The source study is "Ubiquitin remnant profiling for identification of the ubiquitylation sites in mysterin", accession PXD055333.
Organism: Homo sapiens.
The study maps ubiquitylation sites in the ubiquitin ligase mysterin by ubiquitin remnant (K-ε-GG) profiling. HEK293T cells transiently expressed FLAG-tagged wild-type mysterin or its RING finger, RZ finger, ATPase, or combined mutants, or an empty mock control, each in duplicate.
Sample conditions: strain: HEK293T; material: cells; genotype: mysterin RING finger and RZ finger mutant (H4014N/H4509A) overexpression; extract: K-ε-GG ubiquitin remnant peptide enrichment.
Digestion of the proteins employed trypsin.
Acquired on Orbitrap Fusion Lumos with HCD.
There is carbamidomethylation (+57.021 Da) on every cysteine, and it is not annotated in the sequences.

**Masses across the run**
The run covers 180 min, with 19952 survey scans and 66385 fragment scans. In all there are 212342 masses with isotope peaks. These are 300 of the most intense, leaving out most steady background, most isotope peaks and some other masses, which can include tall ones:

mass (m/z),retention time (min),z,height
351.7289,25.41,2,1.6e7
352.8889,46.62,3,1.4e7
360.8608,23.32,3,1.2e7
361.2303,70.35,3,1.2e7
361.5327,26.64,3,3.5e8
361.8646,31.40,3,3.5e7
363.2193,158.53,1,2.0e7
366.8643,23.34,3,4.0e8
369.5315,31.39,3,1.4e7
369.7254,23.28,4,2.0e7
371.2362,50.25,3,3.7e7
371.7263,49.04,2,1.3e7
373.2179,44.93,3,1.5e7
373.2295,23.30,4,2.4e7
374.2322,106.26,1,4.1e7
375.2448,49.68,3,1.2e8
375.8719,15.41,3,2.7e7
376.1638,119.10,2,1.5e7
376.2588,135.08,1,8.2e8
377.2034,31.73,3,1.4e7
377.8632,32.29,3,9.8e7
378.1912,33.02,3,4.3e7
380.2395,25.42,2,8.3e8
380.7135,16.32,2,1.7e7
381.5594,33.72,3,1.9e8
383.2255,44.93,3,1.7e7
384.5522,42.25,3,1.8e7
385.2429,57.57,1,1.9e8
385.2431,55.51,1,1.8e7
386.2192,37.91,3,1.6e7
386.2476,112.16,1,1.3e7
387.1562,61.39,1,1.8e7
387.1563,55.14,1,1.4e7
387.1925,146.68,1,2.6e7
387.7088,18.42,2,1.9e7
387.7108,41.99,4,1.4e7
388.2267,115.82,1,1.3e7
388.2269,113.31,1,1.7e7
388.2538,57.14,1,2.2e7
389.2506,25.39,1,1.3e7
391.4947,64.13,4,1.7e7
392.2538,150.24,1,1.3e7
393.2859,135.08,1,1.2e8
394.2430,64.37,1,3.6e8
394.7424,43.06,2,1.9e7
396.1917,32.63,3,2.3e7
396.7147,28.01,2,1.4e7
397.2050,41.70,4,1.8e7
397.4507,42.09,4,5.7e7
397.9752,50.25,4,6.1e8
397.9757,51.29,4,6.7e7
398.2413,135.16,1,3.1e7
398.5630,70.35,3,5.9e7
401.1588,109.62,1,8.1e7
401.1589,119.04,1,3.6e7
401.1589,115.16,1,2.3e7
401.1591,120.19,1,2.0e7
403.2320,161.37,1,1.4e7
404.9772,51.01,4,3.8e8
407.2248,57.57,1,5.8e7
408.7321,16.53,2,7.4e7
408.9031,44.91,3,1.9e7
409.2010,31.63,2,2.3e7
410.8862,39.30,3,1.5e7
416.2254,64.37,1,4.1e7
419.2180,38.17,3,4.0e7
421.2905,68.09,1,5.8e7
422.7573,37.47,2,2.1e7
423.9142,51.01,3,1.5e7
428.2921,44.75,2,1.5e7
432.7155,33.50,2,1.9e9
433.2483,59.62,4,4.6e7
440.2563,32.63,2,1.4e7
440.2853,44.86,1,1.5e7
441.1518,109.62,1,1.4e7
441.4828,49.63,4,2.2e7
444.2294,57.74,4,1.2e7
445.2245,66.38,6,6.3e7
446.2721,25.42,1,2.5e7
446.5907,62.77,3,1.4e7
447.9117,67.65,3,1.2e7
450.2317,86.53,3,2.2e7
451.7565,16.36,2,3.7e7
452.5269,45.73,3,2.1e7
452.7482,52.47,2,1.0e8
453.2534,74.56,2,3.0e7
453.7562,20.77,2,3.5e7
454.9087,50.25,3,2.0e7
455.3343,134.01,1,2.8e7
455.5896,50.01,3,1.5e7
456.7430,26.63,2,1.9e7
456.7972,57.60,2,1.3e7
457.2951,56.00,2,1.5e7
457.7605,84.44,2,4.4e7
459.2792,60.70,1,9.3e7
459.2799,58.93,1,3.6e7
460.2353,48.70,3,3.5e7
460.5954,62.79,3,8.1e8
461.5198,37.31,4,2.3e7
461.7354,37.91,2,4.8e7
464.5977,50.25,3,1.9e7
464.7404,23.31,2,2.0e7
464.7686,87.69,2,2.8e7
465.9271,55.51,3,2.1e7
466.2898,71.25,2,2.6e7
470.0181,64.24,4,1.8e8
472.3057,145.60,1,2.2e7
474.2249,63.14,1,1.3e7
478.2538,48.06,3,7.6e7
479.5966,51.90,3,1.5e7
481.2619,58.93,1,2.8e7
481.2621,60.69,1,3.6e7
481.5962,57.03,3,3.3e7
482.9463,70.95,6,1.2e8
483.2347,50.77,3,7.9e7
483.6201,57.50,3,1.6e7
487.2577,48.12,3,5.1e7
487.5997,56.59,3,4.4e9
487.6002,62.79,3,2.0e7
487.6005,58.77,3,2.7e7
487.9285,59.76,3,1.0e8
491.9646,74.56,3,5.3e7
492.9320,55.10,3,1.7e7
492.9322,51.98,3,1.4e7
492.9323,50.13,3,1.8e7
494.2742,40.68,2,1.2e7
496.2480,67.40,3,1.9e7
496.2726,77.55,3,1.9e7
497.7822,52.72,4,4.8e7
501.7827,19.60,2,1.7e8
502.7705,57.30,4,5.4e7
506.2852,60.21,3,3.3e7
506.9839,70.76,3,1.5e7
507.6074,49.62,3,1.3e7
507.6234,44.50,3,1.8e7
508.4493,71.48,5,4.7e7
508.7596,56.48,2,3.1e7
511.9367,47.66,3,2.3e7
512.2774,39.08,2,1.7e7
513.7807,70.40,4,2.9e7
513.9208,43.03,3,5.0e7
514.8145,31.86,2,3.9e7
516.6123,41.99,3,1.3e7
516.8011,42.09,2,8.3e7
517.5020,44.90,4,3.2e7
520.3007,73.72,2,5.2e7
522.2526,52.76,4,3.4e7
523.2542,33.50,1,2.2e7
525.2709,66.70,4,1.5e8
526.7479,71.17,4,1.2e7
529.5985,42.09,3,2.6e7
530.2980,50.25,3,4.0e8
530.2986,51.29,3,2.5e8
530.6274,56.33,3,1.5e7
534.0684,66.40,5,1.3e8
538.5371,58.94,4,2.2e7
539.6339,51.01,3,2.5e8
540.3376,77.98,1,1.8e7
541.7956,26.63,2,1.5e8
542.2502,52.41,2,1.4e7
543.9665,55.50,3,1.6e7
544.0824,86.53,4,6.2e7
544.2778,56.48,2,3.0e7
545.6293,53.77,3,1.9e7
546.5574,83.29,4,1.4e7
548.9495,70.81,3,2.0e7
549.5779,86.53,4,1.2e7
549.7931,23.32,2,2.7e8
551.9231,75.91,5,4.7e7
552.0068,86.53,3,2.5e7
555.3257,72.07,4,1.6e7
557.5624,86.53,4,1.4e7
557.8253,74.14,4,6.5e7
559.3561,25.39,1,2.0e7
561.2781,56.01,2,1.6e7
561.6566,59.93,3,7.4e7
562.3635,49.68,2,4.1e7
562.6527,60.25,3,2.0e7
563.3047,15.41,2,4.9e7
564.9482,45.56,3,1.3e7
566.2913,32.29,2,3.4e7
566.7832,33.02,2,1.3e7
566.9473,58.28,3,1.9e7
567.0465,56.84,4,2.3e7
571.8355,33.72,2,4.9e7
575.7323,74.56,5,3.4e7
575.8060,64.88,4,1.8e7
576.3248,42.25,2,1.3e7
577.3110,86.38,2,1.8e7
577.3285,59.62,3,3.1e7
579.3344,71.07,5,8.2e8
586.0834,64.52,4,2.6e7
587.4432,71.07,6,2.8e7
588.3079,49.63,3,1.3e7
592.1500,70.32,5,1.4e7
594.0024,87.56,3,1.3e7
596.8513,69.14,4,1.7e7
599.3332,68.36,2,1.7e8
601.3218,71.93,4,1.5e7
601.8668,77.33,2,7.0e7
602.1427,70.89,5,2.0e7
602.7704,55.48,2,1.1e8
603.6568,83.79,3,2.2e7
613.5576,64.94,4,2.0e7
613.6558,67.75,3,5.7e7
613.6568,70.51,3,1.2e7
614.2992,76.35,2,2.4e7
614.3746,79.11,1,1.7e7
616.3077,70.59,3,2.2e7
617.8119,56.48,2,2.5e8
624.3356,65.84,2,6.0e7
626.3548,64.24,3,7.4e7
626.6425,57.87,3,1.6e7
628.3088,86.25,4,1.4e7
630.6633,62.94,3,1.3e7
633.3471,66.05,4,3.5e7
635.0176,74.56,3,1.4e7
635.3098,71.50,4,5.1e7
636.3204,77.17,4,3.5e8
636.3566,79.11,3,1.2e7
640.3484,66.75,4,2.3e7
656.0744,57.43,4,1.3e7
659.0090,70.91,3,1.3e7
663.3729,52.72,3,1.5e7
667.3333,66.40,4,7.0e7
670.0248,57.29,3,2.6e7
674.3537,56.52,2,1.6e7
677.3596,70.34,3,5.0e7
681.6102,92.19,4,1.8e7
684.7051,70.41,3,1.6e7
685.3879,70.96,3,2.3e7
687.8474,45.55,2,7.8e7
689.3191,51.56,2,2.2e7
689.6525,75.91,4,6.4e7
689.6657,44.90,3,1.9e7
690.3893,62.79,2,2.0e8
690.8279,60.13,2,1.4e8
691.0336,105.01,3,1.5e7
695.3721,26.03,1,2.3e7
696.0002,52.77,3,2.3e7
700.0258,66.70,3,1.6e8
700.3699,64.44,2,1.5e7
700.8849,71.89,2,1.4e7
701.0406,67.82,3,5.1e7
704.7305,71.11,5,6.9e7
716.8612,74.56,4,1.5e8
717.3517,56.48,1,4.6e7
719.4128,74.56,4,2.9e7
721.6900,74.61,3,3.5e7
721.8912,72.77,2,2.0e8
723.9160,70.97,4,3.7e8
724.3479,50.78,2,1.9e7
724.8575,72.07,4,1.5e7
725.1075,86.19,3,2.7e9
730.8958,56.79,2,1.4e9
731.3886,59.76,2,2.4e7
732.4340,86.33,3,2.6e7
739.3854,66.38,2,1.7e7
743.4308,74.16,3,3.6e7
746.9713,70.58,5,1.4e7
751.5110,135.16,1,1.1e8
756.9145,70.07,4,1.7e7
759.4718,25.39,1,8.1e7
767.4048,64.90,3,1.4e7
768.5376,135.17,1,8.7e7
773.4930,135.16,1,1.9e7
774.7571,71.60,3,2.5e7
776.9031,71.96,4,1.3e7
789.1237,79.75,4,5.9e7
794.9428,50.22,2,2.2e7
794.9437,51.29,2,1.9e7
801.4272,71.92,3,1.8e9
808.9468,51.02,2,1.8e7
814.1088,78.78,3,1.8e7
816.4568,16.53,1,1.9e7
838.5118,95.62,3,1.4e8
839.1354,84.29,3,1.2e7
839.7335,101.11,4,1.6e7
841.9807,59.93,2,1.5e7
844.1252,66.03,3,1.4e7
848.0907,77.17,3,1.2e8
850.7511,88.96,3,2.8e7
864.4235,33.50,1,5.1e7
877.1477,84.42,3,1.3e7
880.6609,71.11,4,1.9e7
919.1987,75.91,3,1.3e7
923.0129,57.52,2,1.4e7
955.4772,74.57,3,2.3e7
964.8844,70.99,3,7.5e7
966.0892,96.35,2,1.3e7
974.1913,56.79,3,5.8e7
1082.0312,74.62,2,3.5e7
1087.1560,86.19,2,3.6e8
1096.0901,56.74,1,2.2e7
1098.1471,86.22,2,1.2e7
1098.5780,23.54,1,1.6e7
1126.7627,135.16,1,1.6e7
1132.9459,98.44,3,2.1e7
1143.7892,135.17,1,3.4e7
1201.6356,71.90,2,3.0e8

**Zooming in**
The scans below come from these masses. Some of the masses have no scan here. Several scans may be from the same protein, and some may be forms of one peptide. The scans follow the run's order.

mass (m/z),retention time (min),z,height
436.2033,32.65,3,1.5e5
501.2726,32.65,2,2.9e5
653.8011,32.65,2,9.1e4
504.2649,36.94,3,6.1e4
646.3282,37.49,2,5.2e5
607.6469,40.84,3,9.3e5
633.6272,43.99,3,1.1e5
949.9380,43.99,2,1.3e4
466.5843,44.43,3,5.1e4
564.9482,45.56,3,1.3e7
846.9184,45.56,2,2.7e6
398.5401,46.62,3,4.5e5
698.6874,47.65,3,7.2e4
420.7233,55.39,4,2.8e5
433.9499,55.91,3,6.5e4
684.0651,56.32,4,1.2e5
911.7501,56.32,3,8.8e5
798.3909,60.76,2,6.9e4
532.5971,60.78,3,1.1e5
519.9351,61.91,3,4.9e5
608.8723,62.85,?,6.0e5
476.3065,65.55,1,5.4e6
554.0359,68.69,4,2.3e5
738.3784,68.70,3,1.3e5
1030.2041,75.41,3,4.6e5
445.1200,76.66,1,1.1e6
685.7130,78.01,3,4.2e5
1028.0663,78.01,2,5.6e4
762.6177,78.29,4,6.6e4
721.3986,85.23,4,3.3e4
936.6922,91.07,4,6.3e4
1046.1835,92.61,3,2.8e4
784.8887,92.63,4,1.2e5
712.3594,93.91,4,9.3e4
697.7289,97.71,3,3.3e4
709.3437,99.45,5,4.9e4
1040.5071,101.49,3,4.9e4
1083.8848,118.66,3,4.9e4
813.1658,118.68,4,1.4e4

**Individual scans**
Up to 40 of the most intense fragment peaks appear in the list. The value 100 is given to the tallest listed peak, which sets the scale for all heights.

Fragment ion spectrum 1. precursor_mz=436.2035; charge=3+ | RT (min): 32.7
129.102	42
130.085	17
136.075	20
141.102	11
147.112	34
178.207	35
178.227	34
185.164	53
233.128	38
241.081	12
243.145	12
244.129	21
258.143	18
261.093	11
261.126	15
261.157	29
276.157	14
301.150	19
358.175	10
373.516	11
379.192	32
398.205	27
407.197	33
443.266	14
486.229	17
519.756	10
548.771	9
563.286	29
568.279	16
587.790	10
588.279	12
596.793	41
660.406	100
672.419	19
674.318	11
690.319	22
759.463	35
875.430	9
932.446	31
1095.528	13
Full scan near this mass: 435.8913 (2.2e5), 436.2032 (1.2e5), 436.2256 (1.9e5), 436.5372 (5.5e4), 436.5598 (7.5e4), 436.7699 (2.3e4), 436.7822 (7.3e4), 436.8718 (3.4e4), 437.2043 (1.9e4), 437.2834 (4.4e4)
Sequence: K(+114.04)DQEEGVMEK (almost certain)
Matched peaks: y1-H2O = 129.102; y1 = 147.112; y3 = 407.197; y5 = 563.286; y2-H2O = 258.143; b3 = 486.229; y1-NH3 = 130.085; y2 = 276.157; y6-H2O = 674.318; b2 = 358.175

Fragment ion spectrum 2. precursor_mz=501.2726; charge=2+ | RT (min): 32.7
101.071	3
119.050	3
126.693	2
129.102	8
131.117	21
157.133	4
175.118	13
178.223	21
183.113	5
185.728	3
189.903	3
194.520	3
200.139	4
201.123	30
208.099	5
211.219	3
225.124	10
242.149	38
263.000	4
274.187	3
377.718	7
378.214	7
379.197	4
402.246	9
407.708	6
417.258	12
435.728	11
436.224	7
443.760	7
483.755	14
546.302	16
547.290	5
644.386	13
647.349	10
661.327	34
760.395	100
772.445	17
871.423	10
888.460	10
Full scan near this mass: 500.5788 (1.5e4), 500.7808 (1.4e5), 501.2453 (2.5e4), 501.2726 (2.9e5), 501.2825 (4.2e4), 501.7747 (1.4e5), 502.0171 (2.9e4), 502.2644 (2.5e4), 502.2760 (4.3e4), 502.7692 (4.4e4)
Sequence: LQVDEK(+114.04)R (almost certain)
Matched peaks: y5 = 760.395; b2 = 242.149; y4 = 661.327; y3 = 546.302; y1 = 175.118; y2 = 417.258; y6-H2O^2 = 435.728; y6-NH3 = 871.423; b2-NH3 = 225.124; y6 = 888.460; y6-NH3^2 = 436.224; immonium Q = 101.071

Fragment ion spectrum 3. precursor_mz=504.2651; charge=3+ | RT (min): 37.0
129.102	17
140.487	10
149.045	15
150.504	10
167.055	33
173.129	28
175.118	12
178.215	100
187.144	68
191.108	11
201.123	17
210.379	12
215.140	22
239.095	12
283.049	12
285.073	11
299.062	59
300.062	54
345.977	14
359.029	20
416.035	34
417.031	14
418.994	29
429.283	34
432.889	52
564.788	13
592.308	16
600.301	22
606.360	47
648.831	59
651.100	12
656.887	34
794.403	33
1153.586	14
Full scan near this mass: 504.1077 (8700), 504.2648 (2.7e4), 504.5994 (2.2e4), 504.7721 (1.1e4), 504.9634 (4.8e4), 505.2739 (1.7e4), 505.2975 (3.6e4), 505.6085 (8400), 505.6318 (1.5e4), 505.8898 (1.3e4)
Sequence: LTPADK(+114.04)AEHMKR (more likely than not); alternatively LTPADKAEHMK(+114.04)R (less likely)
The peaks do not settle the modification site.
Matched peaks under the best match: a2 = 187.144; y10^2 = 648.831; y10^3 = 432.889; b7-NH3 = 794.403; b2 = 215.140; y9^2 = 600.301; y8^2 = 564.788; y1 = 175.118

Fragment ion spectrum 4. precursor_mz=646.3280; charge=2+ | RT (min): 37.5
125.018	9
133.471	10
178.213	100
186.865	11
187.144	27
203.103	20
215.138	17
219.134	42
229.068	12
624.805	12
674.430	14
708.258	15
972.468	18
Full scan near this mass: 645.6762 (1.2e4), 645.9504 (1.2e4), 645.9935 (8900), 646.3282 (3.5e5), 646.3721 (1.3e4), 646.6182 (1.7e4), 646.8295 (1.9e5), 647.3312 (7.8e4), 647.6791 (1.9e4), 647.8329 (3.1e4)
Sequence: LTNSK(+114.04)QGETTV (highly likely)
Matched peaks: y2 = 219.134; a2 = 187.144; b8 = 972.468; b2 = 215.138

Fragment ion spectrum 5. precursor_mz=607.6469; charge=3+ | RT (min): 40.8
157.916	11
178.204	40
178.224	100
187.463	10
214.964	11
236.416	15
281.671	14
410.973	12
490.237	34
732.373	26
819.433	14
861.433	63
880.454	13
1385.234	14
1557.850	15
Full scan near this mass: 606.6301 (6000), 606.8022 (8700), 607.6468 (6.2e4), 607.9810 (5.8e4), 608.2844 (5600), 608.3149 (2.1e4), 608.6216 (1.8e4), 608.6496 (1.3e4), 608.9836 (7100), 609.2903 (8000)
Sequence: KALAAAGYDVEK(+114.04)NNSR (about even)
Matched peaks: b9 = 861.433; y4 = 490.237; y5 = 732.373

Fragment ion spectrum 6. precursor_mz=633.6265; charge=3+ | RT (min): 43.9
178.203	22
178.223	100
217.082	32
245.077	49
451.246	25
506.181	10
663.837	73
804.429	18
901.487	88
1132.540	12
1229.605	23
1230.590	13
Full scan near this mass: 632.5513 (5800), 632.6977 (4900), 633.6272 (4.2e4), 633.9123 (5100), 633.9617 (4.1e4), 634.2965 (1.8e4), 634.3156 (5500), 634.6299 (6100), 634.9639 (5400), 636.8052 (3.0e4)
Sequence: DEVDGGPPCAPGGTAK(+114.04)TR (highly likely)
Matched peaks: y8 = 901.487; y12^2 = 663.837; b2 = 245.077; a2 = 217.082; y8^2 = 451.246; y11 = 1229.605; y7 = 804.429; y10 = 1132.540

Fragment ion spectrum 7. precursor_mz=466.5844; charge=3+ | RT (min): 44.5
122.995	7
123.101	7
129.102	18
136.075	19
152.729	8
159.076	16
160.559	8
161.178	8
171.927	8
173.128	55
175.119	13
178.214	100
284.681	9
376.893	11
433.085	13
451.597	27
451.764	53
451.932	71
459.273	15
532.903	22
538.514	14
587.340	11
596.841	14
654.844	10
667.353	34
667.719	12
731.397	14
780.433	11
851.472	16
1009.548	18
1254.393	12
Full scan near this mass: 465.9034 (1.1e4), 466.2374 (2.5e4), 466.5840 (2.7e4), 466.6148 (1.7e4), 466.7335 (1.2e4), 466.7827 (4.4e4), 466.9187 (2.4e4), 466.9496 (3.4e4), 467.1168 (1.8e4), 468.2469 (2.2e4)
Sequence: TVSTGTALSK(+114.04)YR (highly likely)
Matched peaks: a2 = 173.128; y4 = 667.353; immonium Y = 136.075; y8 = 1009.548; y6 = 851.472; b8 = 731.397; y1 = 175.119; y5 = 780.433

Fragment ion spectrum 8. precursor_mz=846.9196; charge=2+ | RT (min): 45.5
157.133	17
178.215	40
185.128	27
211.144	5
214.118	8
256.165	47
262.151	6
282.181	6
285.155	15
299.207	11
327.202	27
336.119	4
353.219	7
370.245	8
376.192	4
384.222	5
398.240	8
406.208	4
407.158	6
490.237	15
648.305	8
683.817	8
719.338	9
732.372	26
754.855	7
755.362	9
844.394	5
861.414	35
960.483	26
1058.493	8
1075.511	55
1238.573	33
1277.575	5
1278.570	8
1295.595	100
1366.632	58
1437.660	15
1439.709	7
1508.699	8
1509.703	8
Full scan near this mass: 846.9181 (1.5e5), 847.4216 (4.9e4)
Sequence: ALAAAGYDVEK(+114.04)NNSR (almost certain)
Matched peaks: y10 = 1295.595; y11 = 1366.632; y8 = 1075.511; b3 = 256.165; y6 = 861.414; y9 = 1238.573; b4 = 327.202; b2 = 185.128; y7 = 960.483; y5 = 732.372; a2 = 157.133; y12 = 1437.660; y4 = 490.237; a4 = 299.207; y12^2 = 719.338; y13^2 iso1 = 755.362; y10-NH3 = 1278.570; y8-NH3 = 1058.493; y13 iso1 = 1509.703; y11^2 = 683.817; b5 = 398.240; y10^2 = 648.305; int(AAA) = 214.118; a5 = 370.245; y13 = 1508.699; y13^2 = 754.855; y2 = 262.151; int(AGYD) = 407.158; y10-H2O = 1277.575; y6-NH3 = 844.394; int(GYD) = 336.119; y3 = 376.192

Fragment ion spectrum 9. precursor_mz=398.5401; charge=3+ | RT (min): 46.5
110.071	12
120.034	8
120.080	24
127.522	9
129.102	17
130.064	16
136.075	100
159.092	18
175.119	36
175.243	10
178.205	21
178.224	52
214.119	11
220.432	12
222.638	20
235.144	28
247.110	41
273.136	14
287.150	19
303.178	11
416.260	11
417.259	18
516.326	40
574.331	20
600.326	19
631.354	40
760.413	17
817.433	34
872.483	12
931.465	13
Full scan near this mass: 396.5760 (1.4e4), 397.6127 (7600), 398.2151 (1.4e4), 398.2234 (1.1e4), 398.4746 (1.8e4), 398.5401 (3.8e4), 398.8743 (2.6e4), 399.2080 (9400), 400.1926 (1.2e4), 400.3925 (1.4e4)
Sequence: VYNWDVK(+114.04)R (almost certain)
Matched peaks: immonium Y = 136.075; y4 = 631.354; y3 = 516.326; y1 = 175.119; y5 = 817.433; a2 = 235.144; immonium W = 159.092; y2 = 417.259; y6 = 931.465

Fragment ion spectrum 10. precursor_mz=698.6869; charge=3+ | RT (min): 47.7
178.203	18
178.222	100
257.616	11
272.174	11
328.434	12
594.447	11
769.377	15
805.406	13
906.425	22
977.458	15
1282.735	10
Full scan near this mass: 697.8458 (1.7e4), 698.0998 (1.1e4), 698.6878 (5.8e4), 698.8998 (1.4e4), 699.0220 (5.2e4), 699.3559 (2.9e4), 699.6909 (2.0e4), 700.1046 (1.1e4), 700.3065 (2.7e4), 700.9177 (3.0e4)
Sequence: ATAK(+114.04)ATVAAFAASEGHSHPR (about even)
Matched peaks: y8 = 906.425; y15^2 = 769.377; y9 = 977.458; y2 = 272.174

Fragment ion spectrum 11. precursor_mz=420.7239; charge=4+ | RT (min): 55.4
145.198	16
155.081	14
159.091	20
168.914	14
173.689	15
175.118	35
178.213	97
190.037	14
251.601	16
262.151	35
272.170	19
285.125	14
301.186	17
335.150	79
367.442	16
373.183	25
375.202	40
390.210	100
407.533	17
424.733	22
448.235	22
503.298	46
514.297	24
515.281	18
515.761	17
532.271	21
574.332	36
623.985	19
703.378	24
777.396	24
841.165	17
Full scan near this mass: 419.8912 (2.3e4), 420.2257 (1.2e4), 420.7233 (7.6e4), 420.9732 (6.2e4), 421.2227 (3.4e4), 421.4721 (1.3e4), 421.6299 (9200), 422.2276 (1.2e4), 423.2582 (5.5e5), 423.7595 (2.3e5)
Sequence: KSGK(+114.04)DFVTEALQSR (about even); alternatively K(+114.04)SGKDFVTEALQSR (about even)
The peaks do not settle the modification site.
Matched peaks under the best match: y3 = 390.210; y4 = 503.298; y5 = 574.332; y2 = 262.151; y1 = 175.118; y3-NH3 = 373.183; b6 = 777.396; y6 = 703.378

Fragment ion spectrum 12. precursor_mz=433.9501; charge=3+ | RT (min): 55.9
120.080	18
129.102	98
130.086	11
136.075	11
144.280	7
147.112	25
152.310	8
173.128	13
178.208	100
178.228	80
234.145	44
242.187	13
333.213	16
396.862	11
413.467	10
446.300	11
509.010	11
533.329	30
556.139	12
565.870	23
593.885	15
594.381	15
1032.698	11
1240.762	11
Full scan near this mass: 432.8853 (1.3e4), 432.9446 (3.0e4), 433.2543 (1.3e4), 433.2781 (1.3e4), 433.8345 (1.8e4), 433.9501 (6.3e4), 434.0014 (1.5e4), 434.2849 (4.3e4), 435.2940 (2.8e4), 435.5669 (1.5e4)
Sequence: IKLGLK(+114.04)SLVSK (more likely than not); alternatively IKLGIK(+114.04)SLVSK (less likely)
Mass alone cannot separate the I and L versions.
Matched peaks under the best match: y1-H2O = 129.102; y2 = 234.145; y5 = 533.329; y1 = 147.112; y3 = 333.213; y10^2 iso1 = 594.381; y10^2 = 593.885; b2 = 242.187; y1-NH3 = 130.086; y4 = 446.300

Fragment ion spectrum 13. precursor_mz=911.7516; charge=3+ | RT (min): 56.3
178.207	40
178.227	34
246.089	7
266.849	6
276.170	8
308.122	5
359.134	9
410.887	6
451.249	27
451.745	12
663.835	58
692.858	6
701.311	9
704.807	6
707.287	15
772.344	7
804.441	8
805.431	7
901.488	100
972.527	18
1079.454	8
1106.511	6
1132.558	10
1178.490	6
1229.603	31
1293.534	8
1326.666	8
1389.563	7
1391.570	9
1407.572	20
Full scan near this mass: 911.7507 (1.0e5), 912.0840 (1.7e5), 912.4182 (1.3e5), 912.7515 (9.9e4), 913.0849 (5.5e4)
Relative to scan 6, the neutral mass is about 834.38 Da heavier. Shared peaks include scan 6's y7, y8, y8^2, y10, y11 and y12^2. Shifted by that mass: scan 6's b2 to 1079.454 (b9 here).
Sequence: (+42.01)-AMNYNAKDEVDGGPPCAPGGTAK(+114.04)TR (almost certain)
Matched peaks: y8 = 901.488; y12^2 = 663.835; y11 = 1229.603; y8^2 = 451.249; b13 = 1407.572; y9 = 972.527; b6 = 707.287; y10 = 1132.558; b3 = 359.134; b9 = 1079.454; y7 = 804.441; b11 = 1293.534; y2 = 276.170; y12 = 1326.666; b13-H2O = 1389.563

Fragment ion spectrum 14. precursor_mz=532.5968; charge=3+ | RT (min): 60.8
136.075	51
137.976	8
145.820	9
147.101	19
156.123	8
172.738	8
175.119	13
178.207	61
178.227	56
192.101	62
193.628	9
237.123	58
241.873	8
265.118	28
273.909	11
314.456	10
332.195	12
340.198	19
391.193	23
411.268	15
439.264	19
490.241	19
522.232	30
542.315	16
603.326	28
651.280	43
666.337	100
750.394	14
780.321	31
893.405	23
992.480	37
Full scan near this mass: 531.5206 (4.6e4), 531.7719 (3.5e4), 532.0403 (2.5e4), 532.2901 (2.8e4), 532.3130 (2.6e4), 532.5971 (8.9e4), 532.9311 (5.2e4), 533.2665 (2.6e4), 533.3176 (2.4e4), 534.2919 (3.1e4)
Sequence: YTPK(+114.04)VLEEMESR (almost certain)
Matched peaks: y10^2 = 666.337; a2 = 237.123; immonium Y = 136.075; y5 = 651.280; y8 = 992.480; y6 = 780.321; y4 = 522.232; b2 = 265.118; y7 = 893.405; y3 = 391.193; int(PK(+114.04)V) = 439.264; int(PK(+114.04)) = 340.198; y1 = 175.119

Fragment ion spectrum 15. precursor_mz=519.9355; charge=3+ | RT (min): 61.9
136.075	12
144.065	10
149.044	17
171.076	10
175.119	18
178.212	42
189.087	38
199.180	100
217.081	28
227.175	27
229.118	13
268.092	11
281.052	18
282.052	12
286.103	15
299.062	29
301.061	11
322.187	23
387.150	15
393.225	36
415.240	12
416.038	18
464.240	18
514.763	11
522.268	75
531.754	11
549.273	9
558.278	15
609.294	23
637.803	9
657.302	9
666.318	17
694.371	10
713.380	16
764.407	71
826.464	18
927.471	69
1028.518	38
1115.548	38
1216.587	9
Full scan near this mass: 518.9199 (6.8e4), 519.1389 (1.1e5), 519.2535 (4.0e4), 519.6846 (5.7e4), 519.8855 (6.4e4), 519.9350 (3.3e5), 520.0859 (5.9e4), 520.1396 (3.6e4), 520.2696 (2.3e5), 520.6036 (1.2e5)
Sequence: LLDTSTYK(+114.04)EAFR (almost certain)
Matched peaks: a2 = 199.180; y4 = 522.268; y5 = 764.407; y6 = 927.471; y8 = 1115.548; int(TS) = 189.087; y7 = 1028.518; y3 = 393.225; int(DT) = 217.081; b2 = 227.175; y2 = 322.187; y1 = 175.119; y6^2 = 464.240; y10^2 = 666.318; y8^2 = 558.278; int(LD) = 229.118; immonium Y = 136.075; y7^2 = 514.763; int(TS-H2O) = 171.076; y8-H2O^2 = 549.273; y10-H2O^2 = 657.302; y9 = 1216.587

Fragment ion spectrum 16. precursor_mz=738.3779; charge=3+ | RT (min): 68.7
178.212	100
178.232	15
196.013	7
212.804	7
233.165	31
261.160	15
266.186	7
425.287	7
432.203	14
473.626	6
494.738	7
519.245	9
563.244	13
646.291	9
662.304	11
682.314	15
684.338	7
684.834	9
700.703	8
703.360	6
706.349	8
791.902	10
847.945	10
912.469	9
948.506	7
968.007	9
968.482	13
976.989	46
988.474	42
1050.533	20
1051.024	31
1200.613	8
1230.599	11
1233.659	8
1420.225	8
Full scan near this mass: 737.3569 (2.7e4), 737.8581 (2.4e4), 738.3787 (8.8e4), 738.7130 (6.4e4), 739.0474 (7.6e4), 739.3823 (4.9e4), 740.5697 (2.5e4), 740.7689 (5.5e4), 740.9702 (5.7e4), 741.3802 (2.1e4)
Sequence: IFEELTLHK(+114.04)PTQVMPCR (almost certain)
Matched peaks: y15^2 = 976.989; y8 = 988.474; a2 = 233.165; y16^2 = 1050.533; b2 = 261.160; y3 = 432.203; y4 = 563.244; y15-NH3^2 = 968.482; y5 = 662.304; y9 = 1230.599; y13^2 = 847.945; y10^2 iso1 = 684.834; y14^2 = 912.469; b4 = 519.245; y10^2 = 684.338; y8^2 = 494.738

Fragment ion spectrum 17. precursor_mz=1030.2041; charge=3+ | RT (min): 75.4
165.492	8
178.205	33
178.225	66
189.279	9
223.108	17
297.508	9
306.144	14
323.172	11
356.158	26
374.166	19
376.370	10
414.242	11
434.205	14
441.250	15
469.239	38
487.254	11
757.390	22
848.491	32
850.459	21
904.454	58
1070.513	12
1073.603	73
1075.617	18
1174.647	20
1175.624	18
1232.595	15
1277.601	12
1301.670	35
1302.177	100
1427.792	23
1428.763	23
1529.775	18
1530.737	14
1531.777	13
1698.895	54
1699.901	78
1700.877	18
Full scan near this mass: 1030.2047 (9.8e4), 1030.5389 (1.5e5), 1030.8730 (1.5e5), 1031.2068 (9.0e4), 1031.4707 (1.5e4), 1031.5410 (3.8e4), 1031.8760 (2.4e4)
Sequence: GTQSLPTASASK(+114.04)FPSSGPVTPQPTALTFAK (about even)
Matched peaks: y25^2 iso1 = 1302.177; y17 iso1 = 1699.901; y10 = 1073.603; y17 = 1698.895; b5-H2O = 469.239; y25^2 = 1301.670; y8 = 848.491; b4-H2O = 356.158; y14 = 1427.792; y11 = 1174.647; b4 = 374.166; b5 = 487.254; int(PQP) = 323.172

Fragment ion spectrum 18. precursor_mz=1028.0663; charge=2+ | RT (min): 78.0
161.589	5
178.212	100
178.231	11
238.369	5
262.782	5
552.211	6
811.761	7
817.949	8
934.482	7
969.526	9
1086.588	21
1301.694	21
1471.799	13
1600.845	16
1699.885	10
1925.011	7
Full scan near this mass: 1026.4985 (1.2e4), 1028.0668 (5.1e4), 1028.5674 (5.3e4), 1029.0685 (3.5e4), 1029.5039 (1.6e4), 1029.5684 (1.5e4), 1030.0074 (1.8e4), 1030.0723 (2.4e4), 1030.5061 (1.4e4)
Sequence: K(+114.04)IVEGISQPIWLVSDTR (highly likely)
Matched peaks: y11 = 1301.694; y9 = 1086.588; y14 = 1600.845; y13 = 1471.799; y15 = 1699.885; b8 = 969.526

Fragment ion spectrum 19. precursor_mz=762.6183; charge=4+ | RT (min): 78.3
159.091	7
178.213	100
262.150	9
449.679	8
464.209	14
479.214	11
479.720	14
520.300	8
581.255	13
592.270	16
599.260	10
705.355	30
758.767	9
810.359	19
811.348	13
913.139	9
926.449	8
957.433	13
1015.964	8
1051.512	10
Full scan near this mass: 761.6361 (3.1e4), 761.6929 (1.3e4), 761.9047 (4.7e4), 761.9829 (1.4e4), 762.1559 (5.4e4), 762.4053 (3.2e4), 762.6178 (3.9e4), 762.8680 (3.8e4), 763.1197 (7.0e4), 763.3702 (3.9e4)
Sequence: CHSLTPNFLQMQLQK(+114.04)CEILQSDSR (highly likely)
Matched peaks: y6 = 705.355; b7 = 810.359; y5 = 592.270; y4 = 464.209; b8 = 957.433; b5-H2O = 581.255; b8^2 = 479.214; b5 = 599.260; y2 = 262.150

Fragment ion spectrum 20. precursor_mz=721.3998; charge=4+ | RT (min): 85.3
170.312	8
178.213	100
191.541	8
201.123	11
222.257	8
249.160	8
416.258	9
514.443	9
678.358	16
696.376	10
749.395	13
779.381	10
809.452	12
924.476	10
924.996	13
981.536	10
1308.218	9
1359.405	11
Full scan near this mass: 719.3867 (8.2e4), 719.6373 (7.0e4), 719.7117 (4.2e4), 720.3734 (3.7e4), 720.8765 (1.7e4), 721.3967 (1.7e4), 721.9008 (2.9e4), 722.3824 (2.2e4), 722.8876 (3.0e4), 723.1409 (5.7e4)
Sequence: unassigned

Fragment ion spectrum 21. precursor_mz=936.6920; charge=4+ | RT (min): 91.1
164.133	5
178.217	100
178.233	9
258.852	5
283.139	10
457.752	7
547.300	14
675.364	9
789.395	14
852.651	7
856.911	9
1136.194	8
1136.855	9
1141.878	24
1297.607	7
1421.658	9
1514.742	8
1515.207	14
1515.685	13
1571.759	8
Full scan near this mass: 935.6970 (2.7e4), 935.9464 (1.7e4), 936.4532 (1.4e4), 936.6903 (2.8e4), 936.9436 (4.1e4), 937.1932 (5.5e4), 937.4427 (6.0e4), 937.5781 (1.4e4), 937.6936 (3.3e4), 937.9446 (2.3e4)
Sequence: none found

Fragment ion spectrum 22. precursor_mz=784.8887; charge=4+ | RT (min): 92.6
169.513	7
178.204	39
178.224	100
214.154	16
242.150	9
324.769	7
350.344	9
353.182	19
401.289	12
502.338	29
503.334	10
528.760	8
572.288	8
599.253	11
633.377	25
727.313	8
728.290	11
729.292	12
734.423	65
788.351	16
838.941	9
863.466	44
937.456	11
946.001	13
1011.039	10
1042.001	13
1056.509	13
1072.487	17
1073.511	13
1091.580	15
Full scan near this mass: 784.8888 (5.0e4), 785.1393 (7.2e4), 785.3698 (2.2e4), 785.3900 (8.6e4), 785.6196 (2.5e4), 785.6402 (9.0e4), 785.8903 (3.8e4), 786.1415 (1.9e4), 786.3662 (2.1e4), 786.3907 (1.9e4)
Sequence: QLQMDEMK(+114.04)QTIAKQEEDLETMTILR (highly likely)
Matched peaks: y6 = 734.423; y7 = 863.466; y4 = 502.338; y5 = 633.377; b3-NH3 = 353.182; b17-NH3^2 = 1072.487; a2 = 214.154; y9 = 1091.580; y16^2 = 946.001; y3 = 401.289; b6-NH3 = 728.290; b5-NH3 = 599.253; b2 = 242.150; y14^2 = 838.941; b6-H2O = 727.313

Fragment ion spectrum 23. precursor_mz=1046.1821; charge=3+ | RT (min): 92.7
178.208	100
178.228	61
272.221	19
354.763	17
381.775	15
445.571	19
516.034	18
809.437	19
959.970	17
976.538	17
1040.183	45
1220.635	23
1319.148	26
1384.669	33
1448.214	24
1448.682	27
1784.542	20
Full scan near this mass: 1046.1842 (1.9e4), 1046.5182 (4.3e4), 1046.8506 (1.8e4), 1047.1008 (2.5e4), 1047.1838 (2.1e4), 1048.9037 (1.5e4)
Sequence: QLQMDEMKQTIAK(+114.04)QEEDLETMTILR (less likely); alternatively QLQMDEMK(+114.04)QTIAKQEEDLETMTILR (less likely)
The peaks do not settle the modification site.
Matched peaks under the best match: precursor-H2O^3 = 1040.183; y23^2 = 1448.214; y10 = 1220.635; y8 = 976.538

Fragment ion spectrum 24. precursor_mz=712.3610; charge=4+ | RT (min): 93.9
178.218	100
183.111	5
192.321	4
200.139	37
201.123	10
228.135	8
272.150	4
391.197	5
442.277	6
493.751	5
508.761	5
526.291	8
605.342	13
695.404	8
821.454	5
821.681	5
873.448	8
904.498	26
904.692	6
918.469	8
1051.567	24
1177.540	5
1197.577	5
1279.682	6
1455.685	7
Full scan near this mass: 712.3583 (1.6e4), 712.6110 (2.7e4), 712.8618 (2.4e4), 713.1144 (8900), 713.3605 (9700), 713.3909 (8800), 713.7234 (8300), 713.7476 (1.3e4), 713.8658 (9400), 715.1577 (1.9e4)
Sequence: NLPYK(+114.04)ITAEEMYDIFGK(+114.04)YGPIR (less likely)
Matched peaks: a2 = 200.139; y7 = 904.498; y8 = 1051.567; y5 = 605.342; b2 = 228.135; y8^2 = 526.291; y10 = 1279.682; y4 = 442.277

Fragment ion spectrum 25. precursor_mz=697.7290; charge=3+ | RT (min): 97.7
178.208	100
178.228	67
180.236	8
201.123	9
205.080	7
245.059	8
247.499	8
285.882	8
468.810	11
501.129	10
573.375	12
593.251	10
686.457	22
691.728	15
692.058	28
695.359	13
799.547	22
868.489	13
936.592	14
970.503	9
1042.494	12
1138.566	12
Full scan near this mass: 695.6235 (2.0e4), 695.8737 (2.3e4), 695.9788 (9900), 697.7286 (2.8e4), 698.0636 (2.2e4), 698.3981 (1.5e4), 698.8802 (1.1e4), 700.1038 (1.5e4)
Sequence: QNLHFTEATLHLLLTLAR (highly likely)
Matched peaks: precursor-NH3^3 = 692.058; y6 = 686.457; y7 = 799.547; precursor-H2O^3 = 691.728; y8 = 936.592; y15^2 = 868.489; b9 = 1042.494; y5 = 573.375; b10-NH3 = 1138.566; y8^2 = 468.810

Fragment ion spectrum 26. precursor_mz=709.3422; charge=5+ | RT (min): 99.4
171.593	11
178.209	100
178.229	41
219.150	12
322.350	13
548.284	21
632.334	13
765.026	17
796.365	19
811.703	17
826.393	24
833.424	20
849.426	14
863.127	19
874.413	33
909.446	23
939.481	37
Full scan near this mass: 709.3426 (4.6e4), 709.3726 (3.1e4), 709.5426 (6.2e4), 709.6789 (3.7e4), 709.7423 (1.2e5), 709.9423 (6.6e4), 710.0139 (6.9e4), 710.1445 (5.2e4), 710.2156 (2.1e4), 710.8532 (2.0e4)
Sequence: unidentified

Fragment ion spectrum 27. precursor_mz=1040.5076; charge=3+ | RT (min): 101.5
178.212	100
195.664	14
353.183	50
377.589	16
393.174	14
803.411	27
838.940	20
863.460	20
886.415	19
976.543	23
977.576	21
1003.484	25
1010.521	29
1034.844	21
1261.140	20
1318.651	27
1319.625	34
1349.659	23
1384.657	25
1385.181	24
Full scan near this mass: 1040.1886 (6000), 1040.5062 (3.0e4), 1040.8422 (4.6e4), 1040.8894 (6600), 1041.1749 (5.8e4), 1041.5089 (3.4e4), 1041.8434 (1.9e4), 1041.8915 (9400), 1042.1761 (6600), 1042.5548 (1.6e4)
Sequence: (-17.03)-QLQMDEMK(+114.04)QTIAKQEEDLETMTILR (more likely than not); alternatively (-17.03)-QLQMDEMKQTIAK(+114.04)QEEDLETMTILR (less likely)
The peaks do not settle the modification site.
Matched peaks under the best match: b3 = 353.183; y13^2 = 803.411; y21^2 = 1318.651; y11 = 1349.659; y8 = 976.543; precursor-NH3^3 = 1034.844; y14^2 = 838.940; y20^2 = 1261.140; y7 = 863.460

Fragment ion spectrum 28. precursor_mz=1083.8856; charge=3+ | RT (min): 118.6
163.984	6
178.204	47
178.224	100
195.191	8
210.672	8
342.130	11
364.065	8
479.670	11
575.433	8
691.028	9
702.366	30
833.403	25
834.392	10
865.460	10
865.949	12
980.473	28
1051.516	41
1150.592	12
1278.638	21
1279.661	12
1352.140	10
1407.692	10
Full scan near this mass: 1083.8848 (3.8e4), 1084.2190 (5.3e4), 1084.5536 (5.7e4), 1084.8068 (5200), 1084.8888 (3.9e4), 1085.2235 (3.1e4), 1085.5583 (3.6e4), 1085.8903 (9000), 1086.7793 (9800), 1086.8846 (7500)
Sequence: DLAK(+114.04)TGCVDLTITNLLEGAVAFMPEDITK (highly likely)
Matched peaks: y9 = 1051.516; y6 = 702.366; y8 = 980.473; y7 = 833.403; y12 = 1278.638; y10 = 1150.592; y16-NH3^2 = 865.949; int(PED) = 342.130; b15^2 = 865.460; y13 = 1407.692

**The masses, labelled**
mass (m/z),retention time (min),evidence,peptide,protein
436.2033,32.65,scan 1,K(+114.04)DQEEGVMEK,SLC39A14
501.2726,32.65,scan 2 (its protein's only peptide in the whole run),LQVDEK(+114.04)R,SLC25A17 (rests on one peptide)
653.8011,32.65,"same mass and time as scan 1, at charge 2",K(+114.04)DQEEGVMEK,SLC39A14
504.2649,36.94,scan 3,LTPADK(+114.04)AEHMKR (site uncertain),AUP1
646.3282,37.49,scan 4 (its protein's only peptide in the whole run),LTNSK(+114.04)QGETTV,FZD1 (rests on one peptide)
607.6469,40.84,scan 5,KALAAAGYDVEK(+114.04)NNSR (uncertain),"H1-2 (or a close relative), if the peptide is right"
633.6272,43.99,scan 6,DEVDGGPPCAPGGTAK(+114.04)TR,TMEM30A
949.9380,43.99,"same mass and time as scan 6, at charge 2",DEVDGGPPCAPGGTAK(+114.04)TR,TMEM30A
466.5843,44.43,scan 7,TVSTGTALSK(+114.04)YR,OPTN
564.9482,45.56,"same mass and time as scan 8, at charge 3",ALAAAGYDVEK(+114.04)NNSR,H1-2 (or a close relative)
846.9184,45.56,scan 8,ALAAAGYDVEK(+114.04)NNSR,H1-2 (or a close relative)
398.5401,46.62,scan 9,VYNWDVK(+114.04)R,VBP1
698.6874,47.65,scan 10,ATAK(+114.04)ATVAAFAASEGHSHPR (uncertain),"LIN7C (or a close relative), if the peptide is right"
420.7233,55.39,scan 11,KSGK(+114.04)DFVTEALQSR (site uncertain),PMVK
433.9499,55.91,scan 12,IKLGLK(+114.04)SLVSK (I or L uncertain),H1-2 (or a close relative)
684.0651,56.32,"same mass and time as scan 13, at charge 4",(+42.01)-AMNYNAKDEVDGGPPCAPGGTAK(+114.04)TR,TMEM30A
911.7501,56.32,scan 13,(+42.01)-AMNYNAKDEVDGGPPCAPGGTAK(+114.04)TR,TMEM30A
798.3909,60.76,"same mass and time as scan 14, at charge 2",YTPK(+114.04)VLEEMESR,LIN7C
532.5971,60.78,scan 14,YTPK(+114.04)VLEEMESR,LIN7C
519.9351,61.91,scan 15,LLDTSTYK(+114.04)EAFR,PMVK
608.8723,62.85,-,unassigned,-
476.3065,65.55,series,"likely a PEG-type polymer or detergent, one of a series 44.026 Da apart in neutral mass",-
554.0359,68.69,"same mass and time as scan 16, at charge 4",IFEELTLHK(+114.04)PTQVMPCR,KEAP1
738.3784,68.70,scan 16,IFEELTLHK(+114.04)PTQVMPCR,KEAP1
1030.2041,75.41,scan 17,GTQSLPTASASK(+114.04)FPSSGPVTPQPTALTFAK (uncertain),"AUP1, if the peptide is right"
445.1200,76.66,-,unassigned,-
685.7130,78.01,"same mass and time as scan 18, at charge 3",K(+114.04)IVEGISQPIWLVSDTR,PMVK
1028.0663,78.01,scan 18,K(+114.04)IVEGISQPIWLVSDTR,PMVK
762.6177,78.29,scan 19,CHSLTPNFLQMQLQK(+114.04)CEILQSDSR,KEAP1
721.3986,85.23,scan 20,unassigned,-
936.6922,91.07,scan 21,unassigned,-
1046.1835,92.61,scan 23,QLQMDEMKQTIAK(+114.04)QEEDLETMTILR (only a guess),"OPTN, if the peptide is right"
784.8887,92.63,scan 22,QLQMDEMK(+114.04)QTIAKQEEDLETMTILR,OPTN
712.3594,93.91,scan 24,NLPYK(+114.04)ITAEEMYDIFGK(+114.04)YGPIR (only a guess),"SF3B6, if the peptide is right"
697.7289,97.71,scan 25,QNLHFTEATLHLLLTLAR,NUP188
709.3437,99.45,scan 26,unassigned,-
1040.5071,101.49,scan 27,(-17.03)-QLQMDEMK(+114.04)QTIAKQEEDLETMTILR (site uncertain),OPTN
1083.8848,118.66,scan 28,DLAK(+114.04)TGCVDLTITNLLEGAVAFMPEDITK,AUP1
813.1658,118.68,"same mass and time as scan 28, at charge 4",DLAK(+114.04)TGCVDLTITNLLEGAVAFMPEDITK,AUP1

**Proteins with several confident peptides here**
- Scans 3 and 28: 2 peptides of Lipid droplet-regulating VLDL assembly factor AUP1 (AUP1, Q9Y679). These scans cover residues 259-270 and 319-347 of its 410 residues. Scan 17 may belong here too.
- Scans 6 and 13: 2 peptides of Cell cycle control protein 50A (TMEM30A, Q9NV96). These scans cover residues 2-26 of its 361 residues.
- Scans 7, 22 and 27: 2 peptides of Optineurin (OPTN, Q96CV9). These scans cover residues 204-215 and 441-465 of its 577 residues. Scan 23 may belong here too.
- Scans 8 and 12: 2 peptides of Histone H1.2 (H1-2, P16403). These scans cover residues 65-90 of its 213 residues. Each could also come from a close relative. Scan 5 may belong here too.
- Scans 11, 15 and 18: 3 peptides of Phosphomevalonate kinase (PMVK, Q15126). These scans cover residues 19-32, 62-73 and 94-110 of its 192 residues.
- Scans 16 and 19: 2 peptides of Kelch-like ECH-associated protein 1 (KEAP1, Q14145). These scans cover residues 273-296 and 304-320 of its 624 residues.